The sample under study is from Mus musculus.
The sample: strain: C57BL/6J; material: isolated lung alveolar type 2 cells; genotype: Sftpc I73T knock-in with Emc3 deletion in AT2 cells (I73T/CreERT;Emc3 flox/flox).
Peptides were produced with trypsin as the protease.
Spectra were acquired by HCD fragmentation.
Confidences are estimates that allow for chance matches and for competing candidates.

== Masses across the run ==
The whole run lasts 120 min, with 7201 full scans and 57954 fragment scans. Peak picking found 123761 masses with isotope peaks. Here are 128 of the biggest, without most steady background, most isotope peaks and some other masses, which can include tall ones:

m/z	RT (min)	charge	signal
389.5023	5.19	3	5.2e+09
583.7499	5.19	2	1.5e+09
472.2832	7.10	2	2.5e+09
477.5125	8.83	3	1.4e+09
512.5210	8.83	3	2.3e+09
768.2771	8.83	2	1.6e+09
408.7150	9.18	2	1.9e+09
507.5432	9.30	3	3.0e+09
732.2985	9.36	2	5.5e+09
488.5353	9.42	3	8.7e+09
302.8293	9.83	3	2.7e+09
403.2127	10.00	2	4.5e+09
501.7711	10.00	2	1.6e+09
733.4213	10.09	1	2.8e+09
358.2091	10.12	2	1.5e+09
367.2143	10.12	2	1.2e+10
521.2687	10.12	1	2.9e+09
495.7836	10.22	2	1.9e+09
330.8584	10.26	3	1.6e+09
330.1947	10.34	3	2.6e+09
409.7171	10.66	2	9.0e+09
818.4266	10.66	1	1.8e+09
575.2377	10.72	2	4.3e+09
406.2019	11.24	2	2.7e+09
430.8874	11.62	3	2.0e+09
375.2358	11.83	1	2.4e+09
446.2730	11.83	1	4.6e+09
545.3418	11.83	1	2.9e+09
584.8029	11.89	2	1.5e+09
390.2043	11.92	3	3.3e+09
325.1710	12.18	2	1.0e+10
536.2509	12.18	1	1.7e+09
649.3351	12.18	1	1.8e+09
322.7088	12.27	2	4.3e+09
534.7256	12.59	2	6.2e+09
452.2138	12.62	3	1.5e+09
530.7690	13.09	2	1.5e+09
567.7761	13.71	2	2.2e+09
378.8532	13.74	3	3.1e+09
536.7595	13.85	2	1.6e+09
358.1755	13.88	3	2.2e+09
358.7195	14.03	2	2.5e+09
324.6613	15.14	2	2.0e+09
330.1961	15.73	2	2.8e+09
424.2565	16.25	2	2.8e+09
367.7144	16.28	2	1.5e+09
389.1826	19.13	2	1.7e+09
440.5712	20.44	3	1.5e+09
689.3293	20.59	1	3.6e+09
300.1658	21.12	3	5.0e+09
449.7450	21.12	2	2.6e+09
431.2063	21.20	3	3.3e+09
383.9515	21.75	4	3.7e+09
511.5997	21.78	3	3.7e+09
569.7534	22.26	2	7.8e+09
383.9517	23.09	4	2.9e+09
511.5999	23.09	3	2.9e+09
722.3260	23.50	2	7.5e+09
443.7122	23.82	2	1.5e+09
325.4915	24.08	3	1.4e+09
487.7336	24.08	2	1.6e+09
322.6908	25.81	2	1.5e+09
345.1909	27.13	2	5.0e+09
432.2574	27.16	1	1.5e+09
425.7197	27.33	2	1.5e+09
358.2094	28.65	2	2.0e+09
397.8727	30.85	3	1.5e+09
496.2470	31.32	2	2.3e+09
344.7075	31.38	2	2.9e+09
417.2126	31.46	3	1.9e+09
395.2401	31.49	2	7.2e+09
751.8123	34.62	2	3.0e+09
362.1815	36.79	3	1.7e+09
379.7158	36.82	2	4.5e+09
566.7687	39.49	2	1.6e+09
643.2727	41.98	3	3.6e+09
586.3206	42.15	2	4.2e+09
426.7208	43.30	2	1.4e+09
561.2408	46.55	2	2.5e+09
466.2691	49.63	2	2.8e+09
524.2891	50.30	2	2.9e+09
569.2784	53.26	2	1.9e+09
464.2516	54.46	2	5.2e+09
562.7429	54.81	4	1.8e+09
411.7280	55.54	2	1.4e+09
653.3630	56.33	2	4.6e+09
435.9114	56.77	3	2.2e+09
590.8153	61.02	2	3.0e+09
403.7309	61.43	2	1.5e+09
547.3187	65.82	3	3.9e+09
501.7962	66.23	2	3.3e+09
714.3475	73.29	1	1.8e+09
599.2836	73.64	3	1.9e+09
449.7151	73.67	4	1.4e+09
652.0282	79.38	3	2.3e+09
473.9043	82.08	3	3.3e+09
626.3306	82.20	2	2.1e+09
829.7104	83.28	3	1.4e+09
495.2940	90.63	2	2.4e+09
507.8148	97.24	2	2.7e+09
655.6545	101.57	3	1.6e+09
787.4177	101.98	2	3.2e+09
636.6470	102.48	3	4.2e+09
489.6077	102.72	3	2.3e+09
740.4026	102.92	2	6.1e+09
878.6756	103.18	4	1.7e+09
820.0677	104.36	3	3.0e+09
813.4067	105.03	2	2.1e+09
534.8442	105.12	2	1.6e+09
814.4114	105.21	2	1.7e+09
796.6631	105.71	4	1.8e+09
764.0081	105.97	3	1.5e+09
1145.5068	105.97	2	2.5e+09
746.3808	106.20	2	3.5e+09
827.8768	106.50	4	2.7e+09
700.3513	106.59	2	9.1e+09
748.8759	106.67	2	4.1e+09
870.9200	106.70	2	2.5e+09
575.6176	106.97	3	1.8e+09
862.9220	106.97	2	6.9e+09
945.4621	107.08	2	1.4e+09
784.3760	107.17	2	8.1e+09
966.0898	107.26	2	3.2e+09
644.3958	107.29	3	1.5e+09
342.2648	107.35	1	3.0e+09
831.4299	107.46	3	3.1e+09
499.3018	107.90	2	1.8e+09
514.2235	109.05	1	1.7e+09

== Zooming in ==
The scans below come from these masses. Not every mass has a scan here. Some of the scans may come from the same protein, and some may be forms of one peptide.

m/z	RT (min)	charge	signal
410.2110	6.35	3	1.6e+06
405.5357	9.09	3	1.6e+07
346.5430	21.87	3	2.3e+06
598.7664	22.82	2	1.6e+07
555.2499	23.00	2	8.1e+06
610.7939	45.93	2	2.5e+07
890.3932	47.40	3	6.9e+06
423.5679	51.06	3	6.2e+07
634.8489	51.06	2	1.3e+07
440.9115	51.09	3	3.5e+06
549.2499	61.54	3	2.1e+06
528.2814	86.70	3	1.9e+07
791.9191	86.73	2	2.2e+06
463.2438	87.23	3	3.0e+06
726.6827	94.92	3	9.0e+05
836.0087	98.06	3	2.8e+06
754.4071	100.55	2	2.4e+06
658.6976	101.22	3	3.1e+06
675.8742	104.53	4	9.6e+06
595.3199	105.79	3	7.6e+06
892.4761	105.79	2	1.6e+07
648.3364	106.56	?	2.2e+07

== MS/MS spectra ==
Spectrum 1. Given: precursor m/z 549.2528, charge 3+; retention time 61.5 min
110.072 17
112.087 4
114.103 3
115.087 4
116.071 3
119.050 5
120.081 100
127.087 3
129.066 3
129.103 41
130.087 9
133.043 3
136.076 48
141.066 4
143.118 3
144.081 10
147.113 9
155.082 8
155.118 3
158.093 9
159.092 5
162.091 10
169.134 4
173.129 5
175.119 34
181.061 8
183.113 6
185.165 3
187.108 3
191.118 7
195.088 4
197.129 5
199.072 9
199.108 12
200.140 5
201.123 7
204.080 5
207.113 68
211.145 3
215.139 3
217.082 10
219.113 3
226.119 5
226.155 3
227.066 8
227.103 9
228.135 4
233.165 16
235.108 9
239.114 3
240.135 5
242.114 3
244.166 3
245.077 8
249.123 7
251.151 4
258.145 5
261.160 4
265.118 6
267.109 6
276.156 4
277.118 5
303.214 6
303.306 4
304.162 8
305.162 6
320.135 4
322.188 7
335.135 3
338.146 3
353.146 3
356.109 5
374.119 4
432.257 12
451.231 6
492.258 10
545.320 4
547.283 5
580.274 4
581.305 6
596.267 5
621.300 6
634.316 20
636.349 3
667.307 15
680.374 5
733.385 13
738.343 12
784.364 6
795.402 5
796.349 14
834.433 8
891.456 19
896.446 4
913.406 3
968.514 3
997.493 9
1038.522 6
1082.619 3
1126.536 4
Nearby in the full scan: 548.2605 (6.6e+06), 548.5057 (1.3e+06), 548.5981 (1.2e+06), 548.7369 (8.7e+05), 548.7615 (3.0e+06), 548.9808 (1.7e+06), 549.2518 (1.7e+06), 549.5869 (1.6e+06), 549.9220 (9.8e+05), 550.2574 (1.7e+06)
Ranked matches:
  SFEDEFGTVSDKER (high, 99%)
Identified fragments:
175.119  y1
304.162  y2
432.257  y3
547.283  y4
634.316  y5
733.385  y6
834.433  y7
891.456  y8
1038.522  y9
235.108  b2
158.093  y1-NH3
207.113  a2
240.135  int. GTV-H2O
258.145  int. GTV
356.109  int. EDE-H2O
374.119  int. EDE
112.087  imm. R-NH3
120.081  imm. F

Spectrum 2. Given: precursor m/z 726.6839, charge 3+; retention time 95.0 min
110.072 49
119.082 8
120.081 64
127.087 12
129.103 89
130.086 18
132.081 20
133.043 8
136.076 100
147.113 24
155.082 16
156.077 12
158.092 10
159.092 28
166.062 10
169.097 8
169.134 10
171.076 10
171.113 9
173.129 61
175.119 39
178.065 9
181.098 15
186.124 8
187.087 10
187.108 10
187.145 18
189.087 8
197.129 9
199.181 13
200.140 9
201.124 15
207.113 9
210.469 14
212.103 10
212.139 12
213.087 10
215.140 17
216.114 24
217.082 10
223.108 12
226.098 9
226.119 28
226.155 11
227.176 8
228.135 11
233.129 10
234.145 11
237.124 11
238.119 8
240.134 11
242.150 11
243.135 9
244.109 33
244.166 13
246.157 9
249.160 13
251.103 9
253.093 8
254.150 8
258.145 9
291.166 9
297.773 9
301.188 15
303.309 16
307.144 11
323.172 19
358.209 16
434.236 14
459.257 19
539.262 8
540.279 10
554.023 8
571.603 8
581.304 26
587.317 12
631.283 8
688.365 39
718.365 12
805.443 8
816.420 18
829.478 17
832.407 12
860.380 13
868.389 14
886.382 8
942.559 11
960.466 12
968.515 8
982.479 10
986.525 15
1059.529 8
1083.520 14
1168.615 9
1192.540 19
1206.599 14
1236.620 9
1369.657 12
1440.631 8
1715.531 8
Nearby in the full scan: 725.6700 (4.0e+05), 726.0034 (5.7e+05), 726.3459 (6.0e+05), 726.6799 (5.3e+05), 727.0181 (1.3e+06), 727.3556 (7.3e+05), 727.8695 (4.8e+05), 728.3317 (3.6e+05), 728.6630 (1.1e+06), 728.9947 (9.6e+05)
Ranked matches:
  GWNDPPQFSYGLQTQTGGPK (high, 99%)
Identified fragments:
147.113  y1
244.166  y2
301.188  y3
358.209  y4
459.257  y5
587.317  y6
688.365  y7
816.420  y8
986.525  y10
1236.620  y12
244.109  b2
129.103  y1-H2O
130.086  y1-NH3
226.155  y2-H2O
968.515  y10-H2O
226.098  b2-H2O
216.114  a2
212.103  int. GGP
323.172  int. PPQ
120.081  imm. F
136.076  imm. Y
159.092  imm. W

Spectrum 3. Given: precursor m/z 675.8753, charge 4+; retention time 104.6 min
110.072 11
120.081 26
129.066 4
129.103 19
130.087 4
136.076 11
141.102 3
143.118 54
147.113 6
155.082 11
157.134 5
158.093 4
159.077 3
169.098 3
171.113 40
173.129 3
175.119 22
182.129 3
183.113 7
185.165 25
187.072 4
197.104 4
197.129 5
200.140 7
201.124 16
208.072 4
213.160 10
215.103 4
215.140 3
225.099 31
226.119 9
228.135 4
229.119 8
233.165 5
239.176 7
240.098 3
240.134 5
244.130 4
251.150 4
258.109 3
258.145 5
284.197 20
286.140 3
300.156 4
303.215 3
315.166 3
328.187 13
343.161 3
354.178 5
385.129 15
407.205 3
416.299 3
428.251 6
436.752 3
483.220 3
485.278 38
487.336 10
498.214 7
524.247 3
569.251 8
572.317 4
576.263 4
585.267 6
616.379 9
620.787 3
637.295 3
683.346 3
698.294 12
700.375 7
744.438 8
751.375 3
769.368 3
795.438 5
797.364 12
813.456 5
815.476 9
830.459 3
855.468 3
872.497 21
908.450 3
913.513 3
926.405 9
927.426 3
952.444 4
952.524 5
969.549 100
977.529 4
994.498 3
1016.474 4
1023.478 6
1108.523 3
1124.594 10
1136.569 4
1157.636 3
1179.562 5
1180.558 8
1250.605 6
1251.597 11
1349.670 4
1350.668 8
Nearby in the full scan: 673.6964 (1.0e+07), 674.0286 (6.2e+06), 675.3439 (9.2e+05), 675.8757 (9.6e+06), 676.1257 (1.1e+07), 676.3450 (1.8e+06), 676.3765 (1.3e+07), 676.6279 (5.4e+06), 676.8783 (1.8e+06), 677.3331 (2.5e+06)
Ranked matches:
  AVLVDLNGTLHIEDAAVPGAQEALKR (fairly high, 90%)
Identified fragments:
175.119  y1
303.215  y2
416.299  y3
487.336  y4
616.379  y5
744.438  y6
815.476  y7
872.497  y8
436.752  y8(2+)
969.549  y9
485.278  y9(2+)
171.113  b2
284.197  b3
158.093  y1-NH3
200.140  y3-NH3(2+)
855.468  y8-NH3
952.524  y9-NH3
143.118  a2
129.066  int. GA
155.082  int. PG
159.077  int. GT
185.165  int. VL-CO
187.072  int. DA
197.129  int. VP
201.124  int. DL-CO
213.160  int. VL
215.103  int. VD
215.140  int. TL
226.119  int. PGA
228.135  int. LN
229.119  int. DL
240.098  int. QE-H2O
251.150  int. LH
258.109  int. QE
328.187  int. LVD
343.161  int. DLN
354.178  int. PGAQ
483.220  int. PGAQE
110.072  imm. H

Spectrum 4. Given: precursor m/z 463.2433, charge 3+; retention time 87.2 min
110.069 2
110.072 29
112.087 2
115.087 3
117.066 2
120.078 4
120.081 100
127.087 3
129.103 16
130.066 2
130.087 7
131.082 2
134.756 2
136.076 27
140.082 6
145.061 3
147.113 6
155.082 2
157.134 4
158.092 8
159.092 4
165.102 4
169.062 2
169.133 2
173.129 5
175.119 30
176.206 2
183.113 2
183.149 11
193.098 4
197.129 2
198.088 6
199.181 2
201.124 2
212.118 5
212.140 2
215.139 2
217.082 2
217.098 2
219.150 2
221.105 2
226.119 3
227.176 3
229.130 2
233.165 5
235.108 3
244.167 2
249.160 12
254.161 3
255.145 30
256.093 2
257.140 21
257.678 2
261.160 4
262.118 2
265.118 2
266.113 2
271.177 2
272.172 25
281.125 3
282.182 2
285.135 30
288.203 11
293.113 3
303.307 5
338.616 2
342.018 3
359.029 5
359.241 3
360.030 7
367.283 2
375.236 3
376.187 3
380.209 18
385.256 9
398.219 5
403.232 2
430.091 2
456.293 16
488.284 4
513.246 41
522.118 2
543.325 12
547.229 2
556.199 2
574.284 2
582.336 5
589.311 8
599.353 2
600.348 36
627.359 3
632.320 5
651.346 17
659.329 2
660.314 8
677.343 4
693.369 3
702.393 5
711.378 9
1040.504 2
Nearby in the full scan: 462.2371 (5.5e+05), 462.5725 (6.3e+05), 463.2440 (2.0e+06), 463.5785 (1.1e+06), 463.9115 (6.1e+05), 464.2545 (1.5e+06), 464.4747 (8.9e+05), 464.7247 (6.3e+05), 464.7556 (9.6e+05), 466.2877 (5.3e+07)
Ranked matches:
  HFLDFQGSAIPR (high, 99%)
Identified fragments:
175.119  y1
272.172  y2
385.256  y3
456.293  y4
543.325  y5
600.348  y6
285.135  b2
398.219  b3
513.246  b4
660.314  b5
158.092  y1-NH3
254.161  y2-H2O
255.145  y2-NH3
582.336  y6-H2O
711.378  y7-NH3
380.209  b3-H2O
257.140  a2
632.320  a5
117.066  int. GS-CO
145.061  int. GS
233.165  int. FL-CO
261.160  int. FL
282.182  int. AIP
376.187  int. FLD
110.072  imm. H
112.087  imm. R-NH3
120.081  imm. F

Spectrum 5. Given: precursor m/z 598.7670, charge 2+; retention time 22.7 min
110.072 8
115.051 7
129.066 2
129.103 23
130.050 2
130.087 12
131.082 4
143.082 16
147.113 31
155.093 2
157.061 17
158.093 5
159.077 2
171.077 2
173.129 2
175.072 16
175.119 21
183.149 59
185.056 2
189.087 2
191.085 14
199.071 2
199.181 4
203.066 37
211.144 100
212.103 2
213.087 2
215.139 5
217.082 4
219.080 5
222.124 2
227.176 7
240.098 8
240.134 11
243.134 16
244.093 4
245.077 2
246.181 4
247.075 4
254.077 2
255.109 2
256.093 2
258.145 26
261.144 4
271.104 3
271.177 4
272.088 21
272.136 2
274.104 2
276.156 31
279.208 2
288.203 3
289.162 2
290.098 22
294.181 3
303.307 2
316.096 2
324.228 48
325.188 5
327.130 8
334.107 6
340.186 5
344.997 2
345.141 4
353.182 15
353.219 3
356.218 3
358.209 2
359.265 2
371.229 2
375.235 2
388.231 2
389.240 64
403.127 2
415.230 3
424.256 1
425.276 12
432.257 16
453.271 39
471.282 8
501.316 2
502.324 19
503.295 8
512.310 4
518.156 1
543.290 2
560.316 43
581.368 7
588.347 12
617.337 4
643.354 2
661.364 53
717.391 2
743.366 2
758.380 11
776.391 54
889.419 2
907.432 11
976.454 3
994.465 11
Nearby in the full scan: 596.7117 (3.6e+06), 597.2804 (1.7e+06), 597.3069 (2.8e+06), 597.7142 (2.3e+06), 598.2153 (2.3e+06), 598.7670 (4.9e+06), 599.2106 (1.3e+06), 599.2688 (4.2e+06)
Ranked matches:
  SDSMDTGAGSIR (high, 99%)
Identified fragments:
175.119  y1
288.203  y2
375.235  y3
432.257  y4
503.295  y5
560.316  y6
661.364  y7
776.391  y8
907.432  y9
994.465  y10
203.066  b2
290.098  b3
158.093  y1-NH3
271.177  y2-NH3
358.209  y3-NH3
415.230  y4-NH3
543.290  y6-NH3
643.354  y7-H2O
758.380  y8-H2O
889.419  y9-H2O
976.454  y10-H2O
185.056  b2-H2O
272.088  b3-H2O
403.127  b4-H2O
518.156  b5-H2O
175.072  a2
240.134  int. GSI-H2O
256.093  int. DTG-H2O
258.145  int. GSI
274.104  int. DTG
316.096  int. DSM-H2O
334.107  int. DSM
345.141  int. DTGA

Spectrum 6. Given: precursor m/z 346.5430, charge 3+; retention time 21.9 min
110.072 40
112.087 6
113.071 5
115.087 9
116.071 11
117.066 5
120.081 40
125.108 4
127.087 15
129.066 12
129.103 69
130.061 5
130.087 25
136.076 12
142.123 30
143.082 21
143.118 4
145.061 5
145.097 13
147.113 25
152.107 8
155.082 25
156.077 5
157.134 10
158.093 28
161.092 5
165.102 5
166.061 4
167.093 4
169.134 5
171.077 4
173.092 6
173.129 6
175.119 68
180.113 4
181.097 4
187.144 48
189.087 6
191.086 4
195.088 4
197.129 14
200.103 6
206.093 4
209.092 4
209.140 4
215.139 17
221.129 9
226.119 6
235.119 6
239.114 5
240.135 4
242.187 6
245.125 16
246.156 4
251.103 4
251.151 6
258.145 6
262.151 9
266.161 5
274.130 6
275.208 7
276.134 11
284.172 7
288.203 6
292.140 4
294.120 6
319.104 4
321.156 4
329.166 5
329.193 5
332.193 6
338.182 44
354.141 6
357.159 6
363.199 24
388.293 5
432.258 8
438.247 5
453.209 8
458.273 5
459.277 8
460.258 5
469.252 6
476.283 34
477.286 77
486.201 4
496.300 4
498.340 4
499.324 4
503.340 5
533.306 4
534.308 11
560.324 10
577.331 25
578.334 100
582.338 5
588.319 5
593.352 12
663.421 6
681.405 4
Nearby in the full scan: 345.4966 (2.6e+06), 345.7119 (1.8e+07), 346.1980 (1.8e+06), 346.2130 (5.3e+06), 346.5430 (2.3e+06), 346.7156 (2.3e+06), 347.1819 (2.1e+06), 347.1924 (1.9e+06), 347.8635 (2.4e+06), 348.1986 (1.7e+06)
Ranked matches:
  KKSYVGSLR (high, 98%)
Identified fragments:
175.119  y1
288.203  y2
432.258  y4
129.103  b2(2+)
332.193  b6(2+)
158.093  y1-NH3
112.087  imm. R-NH3
136.076  imm. Y

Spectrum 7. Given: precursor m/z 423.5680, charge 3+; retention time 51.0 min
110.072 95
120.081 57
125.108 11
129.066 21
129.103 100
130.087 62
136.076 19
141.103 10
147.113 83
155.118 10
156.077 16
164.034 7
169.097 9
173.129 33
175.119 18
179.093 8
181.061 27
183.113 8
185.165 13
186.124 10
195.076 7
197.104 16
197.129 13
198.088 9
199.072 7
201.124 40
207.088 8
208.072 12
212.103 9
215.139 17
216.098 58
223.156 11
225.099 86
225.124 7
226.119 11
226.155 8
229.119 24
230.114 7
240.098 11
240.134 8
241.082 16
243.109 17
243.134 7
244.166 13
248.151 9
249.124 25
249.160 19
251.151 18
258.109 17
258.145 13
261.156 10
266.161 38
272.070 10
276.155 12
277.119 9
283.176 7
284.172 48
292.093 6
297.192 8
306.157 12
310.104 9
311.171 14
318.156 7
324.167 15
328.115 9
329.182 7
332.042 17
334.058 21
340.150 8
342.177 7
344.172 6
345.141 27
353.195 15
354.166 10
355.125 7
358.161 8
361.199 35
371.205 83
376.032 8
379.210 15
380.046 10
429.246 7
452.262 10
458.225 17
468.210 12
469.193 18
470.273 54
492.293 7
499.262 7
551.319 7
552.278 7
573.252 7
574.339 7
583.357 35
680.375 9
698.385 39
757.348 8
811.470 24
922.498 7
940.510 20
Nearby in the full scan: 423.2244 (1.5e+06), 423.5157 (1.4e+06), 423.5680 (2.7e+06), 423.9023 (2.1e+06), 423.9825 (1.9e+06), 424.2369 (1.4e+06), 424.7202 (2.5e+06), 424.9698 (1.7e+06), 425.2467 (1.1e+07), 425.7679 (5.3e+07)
Ranked matches:
  LSQELDLVSHK (high, 99%)
Identified fragments:
147.113  y1
284.172  y2
371.205  y3
470.273  y4
583.357  y5
698.385  y6
811.470  y7
940.510  y8
201.124  b2
329.182  b3
458.225  b4
129.103  y1-H2O
130.087  y1-NH3
266.161  y2-H2O
353.195  y3-H2O
452.262  y4-H2O
283.176  y5-H2O(2+)
680.375  y6-H2O
922.498  y8-H2O
183.113  b2-H2O
311.171  b3-H2O
173.129  a2
306.157  int. VSH-H2O
324.167  int. VSH
340.150  int. ELD-H2O
345.141  int. SQE
358.161  int. ELD
110.072  imm. H

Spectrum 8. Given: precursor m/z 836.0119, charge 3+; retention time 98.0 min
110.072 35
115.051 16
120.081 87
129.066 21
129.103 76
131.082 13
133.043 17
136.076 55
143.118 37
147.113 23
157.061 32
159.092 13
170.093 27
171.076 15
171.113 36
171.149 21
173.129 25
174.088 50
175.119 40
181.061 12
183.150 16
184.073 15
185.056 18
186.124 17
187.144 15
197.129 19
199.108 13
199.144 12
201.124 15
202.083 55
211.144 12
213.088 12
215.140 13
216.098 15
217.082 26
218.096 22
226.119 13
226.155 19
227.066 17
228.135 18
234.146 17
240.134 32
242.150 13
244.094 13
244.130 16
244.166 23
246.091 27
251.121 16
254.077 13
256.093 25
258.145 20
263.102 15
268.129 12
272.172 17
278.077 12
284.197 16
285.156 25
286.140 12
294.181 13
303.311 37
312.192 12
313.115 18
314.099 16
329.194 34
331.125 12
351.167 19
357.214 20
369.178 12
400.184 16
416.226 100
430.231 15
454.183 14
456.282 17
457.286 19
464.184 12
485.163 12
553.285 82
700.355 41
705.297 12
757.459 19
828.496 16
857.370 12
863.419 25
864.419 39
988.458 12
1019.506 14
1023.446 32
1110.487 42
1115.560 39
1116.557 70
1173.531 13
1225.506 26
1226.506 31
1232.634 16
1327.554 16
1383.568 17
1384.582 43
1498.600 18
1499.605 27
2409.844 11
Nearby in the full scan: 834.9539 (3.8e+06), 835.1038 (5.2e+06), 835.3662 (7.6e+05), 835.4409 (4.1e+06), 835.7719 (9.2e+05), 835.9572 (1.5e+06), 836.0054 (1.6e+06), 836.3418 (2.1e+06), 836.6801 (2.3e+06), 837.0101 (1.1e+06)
Ranked matches:
  NSEDGLNMFDGTDSC[Carbamidomethyl]YFHSGPR (high, 99%)
Identified fragments:
175.119  y1
272.172  y2
329.194  y3
416.226  y4
553.285  y5
700.355  y6
863.419  y7
1023.446  y8
1110.487  y9
1225.506  y10
1383.568  y12
1498.600  y13
202.083  b2
331.125  b3
184.073  b2-H2O
185.056  b2-NH3
313.115  b3-H2O
314.099  b3-NH3
485.163  b5-H2O
174.088  a2
285.156  int. GLN
286.140  int. DGL
400.184  int. DGLN
110.072  imm. H
120.081  imm. F
133.043  imm. C(cam)
136.076  imm. Y
1226.506  y10+i
1499.605  y13+i

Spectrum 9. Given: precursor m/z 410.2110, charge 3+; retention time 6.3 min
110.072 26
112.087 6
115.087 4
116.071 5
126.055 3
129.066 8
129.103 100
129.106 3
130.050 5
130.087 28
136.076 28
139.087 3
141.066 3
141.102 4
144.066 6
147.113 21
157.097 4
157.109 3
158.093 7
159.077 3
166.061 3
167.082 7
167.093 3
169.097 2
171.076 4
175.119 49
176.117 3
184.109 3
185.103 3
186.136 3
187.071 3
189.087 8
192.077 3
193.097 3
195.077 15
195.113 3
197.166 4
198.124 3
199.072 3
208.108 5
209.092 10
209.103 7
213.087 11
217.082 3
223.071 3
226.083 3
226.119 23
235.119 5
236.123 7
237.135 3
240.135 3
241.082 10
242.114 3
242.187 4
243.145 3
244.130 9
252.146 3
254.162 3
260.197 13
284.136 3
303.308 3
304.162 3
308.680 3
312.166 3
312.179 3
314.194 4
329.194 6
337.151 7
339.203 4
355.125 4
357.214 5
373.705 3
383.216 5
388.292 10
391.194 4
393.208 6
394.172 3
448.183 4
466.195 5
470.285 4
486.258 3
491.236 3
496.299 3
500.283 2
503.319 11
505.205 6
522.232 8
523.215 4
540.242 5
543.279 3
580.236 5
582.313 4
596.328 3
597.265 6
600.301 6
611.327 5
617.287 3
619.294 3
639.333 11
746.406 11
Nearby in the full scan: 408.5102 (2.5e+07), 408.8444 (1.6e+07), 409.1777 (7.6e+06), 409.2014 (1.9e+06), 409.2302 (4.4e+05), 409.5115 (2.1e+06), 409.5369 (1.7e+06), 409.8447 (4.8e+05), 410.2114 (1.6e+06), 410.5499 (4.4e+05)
Ranked matches:
  EE[Dehydrated]NKGGEDKLK (low, 55%)
  E[Dehydrated]ENKGGEDKLK (very low, 35%)
Identified fragments for the leading candidate:
147.113  y1
260.197  y2
388.292  y3
503.319  y4
746.406  y7
373.705  y7(2+)
241.082  b2
355.125  b3
242.114  b4(2+)
540.242  b5
597.265  b6
129.103  y1-H2O
130.087  y1-NH3
242.187  y2-H2O
186.136  y3-NH3(2+)
486.258  y9-NH3(2+)
223.071  b2-H2O
466.195  b4-NH3
522.232  b5-H2O
523.215  b5-NH3
580.236  b6-NH3
213.087  a2
243.145  int. KGG
357.214  int. DKL

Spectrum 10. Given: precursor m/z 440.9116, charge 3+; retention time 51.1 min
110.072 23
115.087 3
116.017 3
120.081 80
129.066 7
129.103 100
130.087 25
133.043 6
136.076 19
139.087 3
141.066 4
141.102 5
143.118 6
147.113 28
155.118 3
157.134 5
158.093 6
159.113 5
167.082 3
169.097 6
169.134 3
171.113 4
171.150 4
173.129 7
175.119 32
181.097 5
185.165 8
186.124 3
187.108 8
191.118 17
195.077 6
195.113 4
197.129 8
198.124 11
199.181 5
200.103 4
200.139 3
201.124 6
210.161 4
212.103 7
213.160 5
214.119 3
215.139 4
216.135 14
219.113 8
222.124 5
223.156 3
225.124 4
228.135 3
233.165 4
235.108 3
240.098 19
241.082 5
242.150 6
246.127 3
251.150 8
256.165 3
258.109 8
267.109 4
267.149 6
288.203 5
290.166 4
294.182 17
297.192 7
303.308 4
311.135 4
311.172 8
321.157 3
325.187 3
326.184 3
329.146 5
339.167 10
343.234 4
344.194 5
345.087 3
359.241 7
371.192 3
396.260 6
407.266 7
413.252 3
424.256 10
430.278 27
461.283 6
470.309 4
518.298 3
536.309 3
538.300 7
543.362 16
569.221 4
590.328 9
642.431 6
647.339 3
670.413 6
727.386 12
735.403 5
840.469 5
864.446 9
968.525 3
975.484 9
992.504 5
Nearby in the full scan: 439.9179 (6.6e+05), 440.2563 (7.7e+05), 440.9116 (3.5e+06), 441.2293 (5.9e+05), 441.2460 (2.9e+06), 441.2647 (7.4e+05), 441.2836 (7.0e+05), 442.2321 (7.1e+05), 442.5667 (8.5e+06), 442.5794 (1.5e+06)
Ranked matches:
  ISKQEAQELFK (high, 99%)
Identified fragments:
147.113  y1
294.182  y2
407.266  y3
536.309  y4
735.403  y6
864.446  y7
992.504  y8
201.124  b2
129.103  y1-H2O
130.087  y1-NH3
518.298  y4-H2O
647.339  y5-NH3
975.484  y8-NH3
173.129  a2
311.135  int. QEA-H2O
326.184  int. SKQ-H2O
329.146  int. QEA
344.194  int. SKQ
371.192  int. QEL
120.081  imm. F

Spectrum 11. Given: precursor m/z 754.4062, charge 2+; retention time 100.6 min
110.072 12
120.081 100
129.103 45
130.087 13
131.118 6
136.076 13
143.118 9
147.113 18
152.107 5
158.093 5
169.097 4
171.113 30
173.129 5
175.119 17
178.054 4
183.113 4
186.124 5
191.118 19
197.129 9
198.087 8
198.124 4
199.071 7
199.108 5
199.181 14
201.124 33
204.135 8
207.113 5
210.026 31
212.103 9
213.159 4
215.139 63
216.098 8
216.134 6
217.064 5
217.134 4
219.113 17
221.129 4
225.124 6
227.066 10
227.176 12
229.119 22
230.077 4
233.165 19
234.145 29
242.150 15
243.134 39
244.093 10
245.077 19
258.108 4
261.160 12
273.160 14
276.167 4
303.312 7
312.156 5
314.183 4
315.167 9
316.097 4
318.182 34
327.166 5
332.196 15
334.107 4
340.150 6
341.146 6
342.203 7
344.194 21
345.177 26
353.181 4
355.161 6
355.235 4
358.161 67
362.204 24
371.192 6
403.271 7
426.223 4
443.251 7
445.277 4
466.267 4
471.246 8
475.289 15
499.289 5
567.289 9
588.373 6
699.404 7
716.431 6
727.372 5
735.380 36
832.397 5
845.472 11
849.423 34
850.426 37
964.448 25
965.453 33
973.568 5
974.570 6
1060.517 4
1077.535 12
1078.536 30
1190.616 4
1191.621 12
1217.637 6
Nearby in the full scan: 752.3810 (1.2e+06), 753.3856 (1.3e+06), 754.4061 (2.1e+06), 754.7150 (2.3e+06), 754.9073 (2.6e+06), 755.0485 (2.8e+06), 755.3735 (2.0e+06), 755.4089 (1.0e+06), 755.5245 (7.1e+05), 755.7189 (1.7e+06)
Ranked matches:
  VAFLLDNPAYQTR (fairly high, 90%)
Identified fragments:
175.119  y1
276.167  y2
567.289  y4
735.380  y6
849.423  y7
964.448  y8
1077.535  y9
1190.616  y10
171.113  b2
318.182  b3
158.093  y1-NH3
832.397  y7-NH3
1060.517  y9-NH3
143.118  a2
332.196  int. AFL
342.203  int. LLD
120.081  imm. F
136.076  imm. Y
Probable second peptide in the scan: LEDLLQDSMDEKEQLIQSK (3+, m/z 754.71): y1 147.113, y2 234.145, b2 243.134, b3 358.161, y3 362.204, b4 471.246, y4 475.289, y5 588.373, y6 716.431, y7 845.472, y8 973.568, y10 1217.637

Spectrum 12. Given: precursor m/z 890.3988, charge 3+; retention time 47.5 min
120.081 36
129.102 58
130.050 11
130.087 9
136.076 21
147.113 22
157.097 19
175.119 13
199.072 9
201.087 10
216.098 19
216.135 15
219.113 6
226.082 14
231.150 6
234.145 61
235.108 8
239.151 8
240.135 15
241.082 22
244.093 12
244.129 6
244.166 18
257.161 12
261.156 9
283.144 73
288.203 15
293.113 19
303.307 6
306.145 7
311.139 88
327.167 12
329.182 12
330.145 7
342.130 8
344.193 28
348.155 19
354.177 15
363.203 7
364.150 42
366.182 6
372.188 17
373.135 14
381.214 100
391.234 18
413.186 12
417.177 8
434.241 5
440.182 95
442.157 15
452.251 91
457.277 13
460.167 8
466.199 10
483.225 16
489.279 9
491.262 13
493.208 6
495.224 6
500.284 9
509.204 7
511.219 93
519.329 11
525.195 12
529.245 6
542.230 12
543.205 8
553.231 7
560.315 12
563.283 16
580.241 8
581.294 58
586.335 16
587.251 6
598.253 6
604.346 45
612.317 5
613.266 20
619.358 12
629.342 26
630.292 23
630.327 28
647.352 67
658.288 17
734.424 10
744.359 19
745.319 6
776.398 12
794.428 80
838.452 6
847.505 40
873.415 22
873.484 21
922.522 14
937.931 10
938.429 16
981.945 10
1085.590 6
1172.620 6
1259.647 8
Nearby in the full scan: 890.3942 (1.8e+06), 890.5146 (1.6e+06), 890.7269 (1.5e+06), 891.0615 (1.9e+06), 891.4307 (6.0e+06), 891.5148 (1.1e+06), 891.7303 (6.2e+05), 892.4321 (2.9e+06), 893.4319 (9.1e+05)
Ranked matches:
  [Acetyl]-SENSTFSPEDC[Carbamidomethyl]NSSYKPHASNLR (fairly high, 90%)
Identified fragments:
175.119  y1
288.203  y2
489.279  y4
560.315  y5
794.428  y7
922.522  y8
1085.590  y9
1172.620  y10
1259.647  y11
630.327  y11(2+)
937.931  y16(2+)
130.050  b1
373.135  b3
460.167  b4
241.082  b2-H2O
442.157  b4-H2O
543.205  b5-H2O
120.081  imm. F
136.076  imm. Y
938.429  y16(2+)+i

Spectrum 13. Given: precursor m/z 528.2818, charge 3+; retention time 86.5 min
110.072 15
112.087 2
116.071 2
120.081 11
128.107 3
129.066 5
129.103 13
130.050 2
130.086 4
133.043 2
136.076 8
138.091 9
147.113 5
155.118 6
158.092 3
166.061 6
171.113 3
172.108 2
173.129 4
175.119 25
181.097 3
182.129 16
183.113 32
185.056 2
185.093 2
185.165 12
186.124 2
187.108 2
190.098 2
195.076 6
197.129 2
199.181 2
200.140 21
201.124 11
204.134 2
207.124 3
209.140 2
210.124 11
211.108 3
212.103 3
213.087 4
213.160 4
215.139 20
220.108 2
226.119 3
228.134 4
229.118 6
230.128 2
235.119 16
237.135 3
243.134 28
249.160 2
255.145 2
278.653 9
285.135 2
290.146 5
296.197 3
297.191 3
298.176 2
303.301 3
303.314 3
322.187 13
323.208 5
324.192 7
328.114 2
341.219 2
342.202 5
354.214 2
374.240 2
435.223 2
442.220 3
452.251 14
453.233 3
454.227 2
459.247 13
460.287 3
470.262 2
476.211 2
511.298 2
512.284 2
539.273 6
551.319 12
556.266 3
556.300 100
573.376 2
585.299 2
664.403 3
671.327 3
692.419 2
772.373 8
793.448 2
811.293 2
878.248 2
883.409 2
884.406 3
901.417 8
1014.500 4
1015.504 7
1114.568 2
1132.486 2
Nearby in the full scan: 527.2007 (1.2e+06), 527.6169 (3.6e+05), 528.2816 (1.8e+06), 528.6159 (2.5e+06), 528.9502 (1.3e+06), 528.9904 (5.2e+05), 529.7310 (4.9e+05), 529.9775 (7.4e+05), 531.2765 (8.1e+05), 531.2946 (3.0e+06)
Ranked matches:
  QVIEVLETDPHFR (high, 99%)
Identified fragments:
175.119  y1
322.187  y2
459.247  y3
230.128  y3(2+)
556.300  y4
278.653  y4(2+)
671.327  y5
772.373  y6
901.417  y7
1014.500  y8
228.134  b2
341.219  b3
470.262  b4
158.092  y1-NH3
442.220  y3-NH3
539.273  y4-NH3
883.409  y7-H2O
210.124  b2-H2O
211.108  b2-NH3
323.208  b3-H2O
324.192  b3-NH3
452.251  b4-H2O
453.233  b4-NH3
551.319  b5-H2O
664.403  b6-H2O
793.448  b7-H2O
200.140  a2
185.093  int. DP-CO
185.165  int. VI-CO
201.124  int. EV-CO
207.124  int. PH-CO
213.087  int. DP
213.160  int. VI
215.139  int. IE-CO
229.118  int. EV
235.119  int. PH
243.134  int. IE
285.135  int. HF
342.202  int. VIE
110.072  imm. H
112.087  imm. R-NH3
120.081  imm. F
884.406  y7-H2O+i

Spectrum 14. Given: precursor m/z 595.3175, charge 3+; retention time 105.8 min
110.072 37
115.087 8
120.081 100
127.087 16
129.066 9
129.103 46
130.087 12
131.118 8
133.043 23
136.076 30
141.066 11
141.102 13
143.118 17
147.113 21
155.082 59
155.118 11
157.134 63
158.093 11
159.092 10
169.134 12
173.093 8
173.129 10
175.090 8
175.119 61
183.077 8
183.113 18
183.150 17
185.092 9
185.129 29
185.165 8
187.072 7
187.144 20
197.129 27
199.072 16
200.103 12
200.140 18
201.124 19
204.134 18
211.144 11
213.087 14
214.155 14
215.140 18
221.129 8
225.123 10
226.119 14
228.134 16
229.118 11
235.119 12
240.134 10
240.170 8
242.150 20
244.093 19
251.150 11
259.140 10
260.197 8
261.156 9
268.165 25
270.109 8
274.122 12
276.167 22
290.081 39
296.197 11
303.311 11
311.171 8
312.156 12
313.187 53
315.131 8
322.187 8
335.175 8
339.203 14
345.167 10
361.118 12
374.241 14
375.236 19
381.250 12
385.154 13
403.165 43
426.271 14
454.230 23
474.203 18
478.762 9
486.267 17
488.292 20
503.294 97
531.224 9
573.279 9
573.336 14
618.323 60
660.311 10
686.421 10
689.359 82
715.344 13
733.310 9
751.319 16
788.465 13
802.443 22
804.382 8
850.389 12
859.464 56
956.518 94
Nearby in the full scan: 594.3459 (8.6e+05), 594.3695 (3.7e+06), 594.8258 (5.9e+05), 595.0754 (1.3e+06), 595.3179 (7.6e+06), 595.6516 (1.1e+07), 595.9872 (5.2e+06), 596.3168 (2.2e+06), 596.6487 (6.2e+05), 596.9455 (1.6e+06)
Ranked matches:
  ALQIC[Carbamidomethyl]ELPGLADQVTR (high, 99%)
Identified fragments:
175.119  y1
276.167  y2
375.236  y3
503.294  y4
618.323  y5
689.359  y6
802.443  y7
859.464  y8
956.518  y9
478.762  y9(2+)
185.129  b2
313.187  b3
426.271  b4
715.344  b6
158.093  y1-NH3
259.140  y2-NH3
486.267  y4-NH3
157.134  a2
242.150  int. GLA
268.165  int. LPG
315.131  int. ADQ
339.203  int. PGLA
381.250  int. LPGL
385.154  int. IC[Carbamidomethyl]E-H2O
403.165  int. IC[Carbamidomethyl]E
454.230  int. PGLAD
531.224  int. QIC[Carbamidomethyl]E
133.043  imm. C(cam)

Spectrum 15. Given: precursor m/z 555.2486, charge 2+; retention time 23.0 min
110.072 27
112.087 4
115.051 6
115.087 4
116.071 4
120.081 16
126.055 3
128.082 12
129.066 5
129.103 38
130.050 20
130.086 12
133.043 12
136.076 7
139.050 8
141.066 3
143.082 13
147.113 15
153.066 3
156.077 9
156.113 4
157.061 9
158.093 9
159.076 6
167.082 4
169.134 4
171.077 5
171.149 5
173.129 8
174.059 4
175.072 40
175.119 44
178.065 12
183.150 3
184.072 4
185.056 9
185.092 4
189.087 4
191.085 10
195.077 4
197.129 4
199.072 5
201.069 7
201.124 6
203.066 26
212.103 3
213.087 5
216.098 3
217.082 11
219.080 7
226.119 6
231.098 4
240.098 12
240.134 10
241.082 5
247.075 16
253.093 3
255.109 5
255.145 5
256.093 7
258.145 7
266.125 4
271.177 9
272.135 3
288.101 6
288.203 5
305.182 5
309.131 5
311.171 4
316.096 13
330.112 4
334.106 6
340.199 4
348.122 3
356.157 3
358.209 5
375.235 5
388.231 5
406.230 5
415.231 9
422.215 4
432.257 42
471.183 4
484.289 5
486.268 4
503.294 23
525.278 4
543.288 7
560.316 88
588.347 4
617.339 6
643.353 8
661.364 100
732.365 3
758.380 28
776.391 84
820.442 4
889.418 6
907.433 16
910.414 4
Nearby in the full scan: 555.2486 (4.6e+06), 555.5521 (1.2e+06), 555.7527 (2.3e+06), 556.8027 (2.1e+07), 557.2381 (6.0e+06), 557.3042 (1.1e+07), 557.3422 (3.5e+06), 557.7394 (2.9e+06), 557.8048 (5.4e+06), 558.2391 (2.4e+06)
Relative to scan 5, the neutral mass is about 87.04 Da lighter. The peaks in common include that scan's y2, y3, y4, y5, y6, y7, y8 and y9. Moved by the same mass: that scan's b3 to 203.066 (b2 here).
Ranked matches:
  DSMDTGAGSIR (high, 99%)
Identified fragments:
175.119  y1
288.203  y2
375.235  y3
432.257  y4
503.294  y5
560.316  y6
661.364  y7
776.391  y8
907.433  y9
203.066  b2
334.106  b3
158.093  y1-NH3
271.177  y2-NH3
358.209  y3-NH3
415.231  y4-NH3
486.268  y5-NH3
543.288  y6-NH3
643.353  y7-H2O
758.380  y8-H2O
889.418  y9-H2O
185.056  b2-H2O
316.096  b3-H2O
175.072  a2
129.066  int. GA
141.066  int. TG-H2O
159.076  int. TG
173.129  int. SI-CO
189.087  int. DT-CO
191.085  int. SM-CO
199.072  int. DT-H2O
201.069  int. SM-H2O
201.124  int. SI
216.098  int. AGS
217.082  int. DT
219.080  int. SM
240.134  int. GSI-H2O
247.075  int. MD
258.145  int. GSI
330.112  int. MDT-H2O
348.122  int. MDT
112.087  imm. R-NH3

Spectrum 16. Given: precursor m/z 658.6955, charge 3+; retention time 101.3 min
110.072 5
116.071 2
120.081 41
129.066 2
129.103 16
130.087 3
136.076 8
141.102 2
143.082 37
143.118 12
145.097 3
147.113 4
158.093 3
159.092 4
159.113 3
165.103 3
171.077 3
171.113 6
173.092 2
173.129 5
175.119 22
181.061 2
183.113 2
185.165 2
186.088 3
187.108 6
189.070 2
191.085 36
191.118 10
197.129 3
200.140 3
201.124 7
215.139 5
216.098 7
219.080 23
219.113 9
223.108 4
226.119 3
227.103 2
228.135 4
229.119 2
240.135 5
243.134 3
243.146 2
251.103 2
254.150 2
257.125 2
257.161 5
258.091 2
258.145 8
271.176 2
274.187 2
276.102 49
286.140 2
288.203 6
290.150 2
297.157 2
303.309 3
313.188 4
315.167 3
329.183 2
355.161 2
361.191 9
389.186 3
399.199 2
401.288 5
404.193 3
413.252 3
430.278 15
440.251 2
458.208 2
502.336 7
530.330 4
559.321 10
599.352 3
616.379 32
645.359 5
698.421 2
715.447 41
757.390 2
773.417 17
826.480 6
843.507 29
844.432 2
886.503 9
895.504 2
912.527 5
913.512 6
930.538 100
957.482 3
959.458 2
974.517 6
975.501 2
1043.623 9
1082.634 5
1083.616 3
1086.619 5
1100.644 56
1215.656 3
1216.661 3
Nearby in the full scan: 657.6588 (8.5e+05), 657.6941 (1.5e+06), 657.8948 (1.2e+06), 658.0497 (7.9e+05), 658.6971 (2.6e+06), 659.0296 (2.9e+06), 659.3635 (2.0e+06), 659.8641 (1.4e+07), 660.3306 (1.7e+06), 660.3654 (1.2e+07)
Ranked matches:
  FAANINKESIIDVEGVVR (high, 99%)
Identified fragments:
175.119  y1
274.187  y2
430.278  y4
559.321  y5
773.417  y7
886.503  y8
1086.619  y10
1215.656  y11
219.113  b2
290.150  b3
404.193  b4
158.093  y1-NH3
257.161  y2-NH3
413.252  y4-NH3
957.482  b9-H2O
191.118  a2
120.081  imm. F
1216.661  y11+i

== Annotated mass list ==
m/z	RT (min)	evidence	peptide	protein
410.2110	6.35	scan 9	EE[Dehydrated]NKGGEDKLK (site uncertain)	Ywhae
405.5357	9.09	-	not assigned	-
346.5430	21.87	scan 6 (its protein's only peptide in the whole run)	KKSYVGSLR	Crispld2 (rests on one peptide)
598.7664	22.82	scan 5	SDSMDTGAGSIR	Atp5if1
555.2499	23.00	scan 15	DSMDTGAGSIR	Atp5if1
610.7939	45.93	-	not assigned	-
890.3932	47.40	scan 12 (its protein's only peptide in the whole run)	[Acetyl]-SENSTFSPEDC[Carbamidomethyl]NSSYKPHASNLR	Pfkfb2 (rests on one peptide)
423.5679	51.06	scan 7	LSQELDLVSHK	Nucb2
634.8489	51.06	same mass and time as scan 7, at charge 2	LSQELDLVSHK	Nucb2
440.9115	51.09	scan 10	ISKQEAQELFK	Crnkl1
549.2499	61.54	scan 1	SFEDEFGTVSDKER	Crnkl1
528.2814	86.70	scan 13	QVIEVLETDPHFR	Nucb2
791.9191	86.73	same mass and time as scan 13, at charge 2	QVIEVLETDPHFR	Nucb2
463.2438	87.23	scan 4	HFLDFQGSAIPR	Ptgr3
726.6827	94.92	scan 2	GWNDPPQFSYGLQTQTGGPK	Sra1
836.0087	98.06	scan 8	NSEDGLNMFDGTDSC[Carbamidomethyl]YFHSGPR	Gbe1
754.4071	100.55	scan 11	VAFLLDNPAYQTR	Ift70b
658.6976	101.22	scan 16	FAANINKESIIDVEGVVR	Dars1
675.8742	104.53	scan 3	AVLVDLNGTLHIEDAAVPGAQEALKR	Hdhd2
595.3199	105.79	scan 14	ALQIC[Carbamidomethyl]ELPGLADQVTR	Mavs
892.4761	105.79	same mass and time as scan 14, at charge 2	ALQIC[Carbamidomethyl]ELPGLADQVTR	Mavs
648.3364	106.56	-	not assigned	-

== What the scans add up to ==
- Scans 1 and 10: 2 peptides of Crooked neck-like protein 1 (Crnkl1, P63154). These scans cover residues 282-292 and 599-612 of its 690 residues.
- Scans 5 and 15: 2 peptides of ATPase inhibitor, mitochondrial (Atp5if1, O35143). These scans cover residues 30-41 of its 106 residues.
- Scans 7 and 13: 2 peptides of Nucleobindin-2 (Nucb2, P81117). These scans cover residues 60-72 and 88-98 of its 420 residues.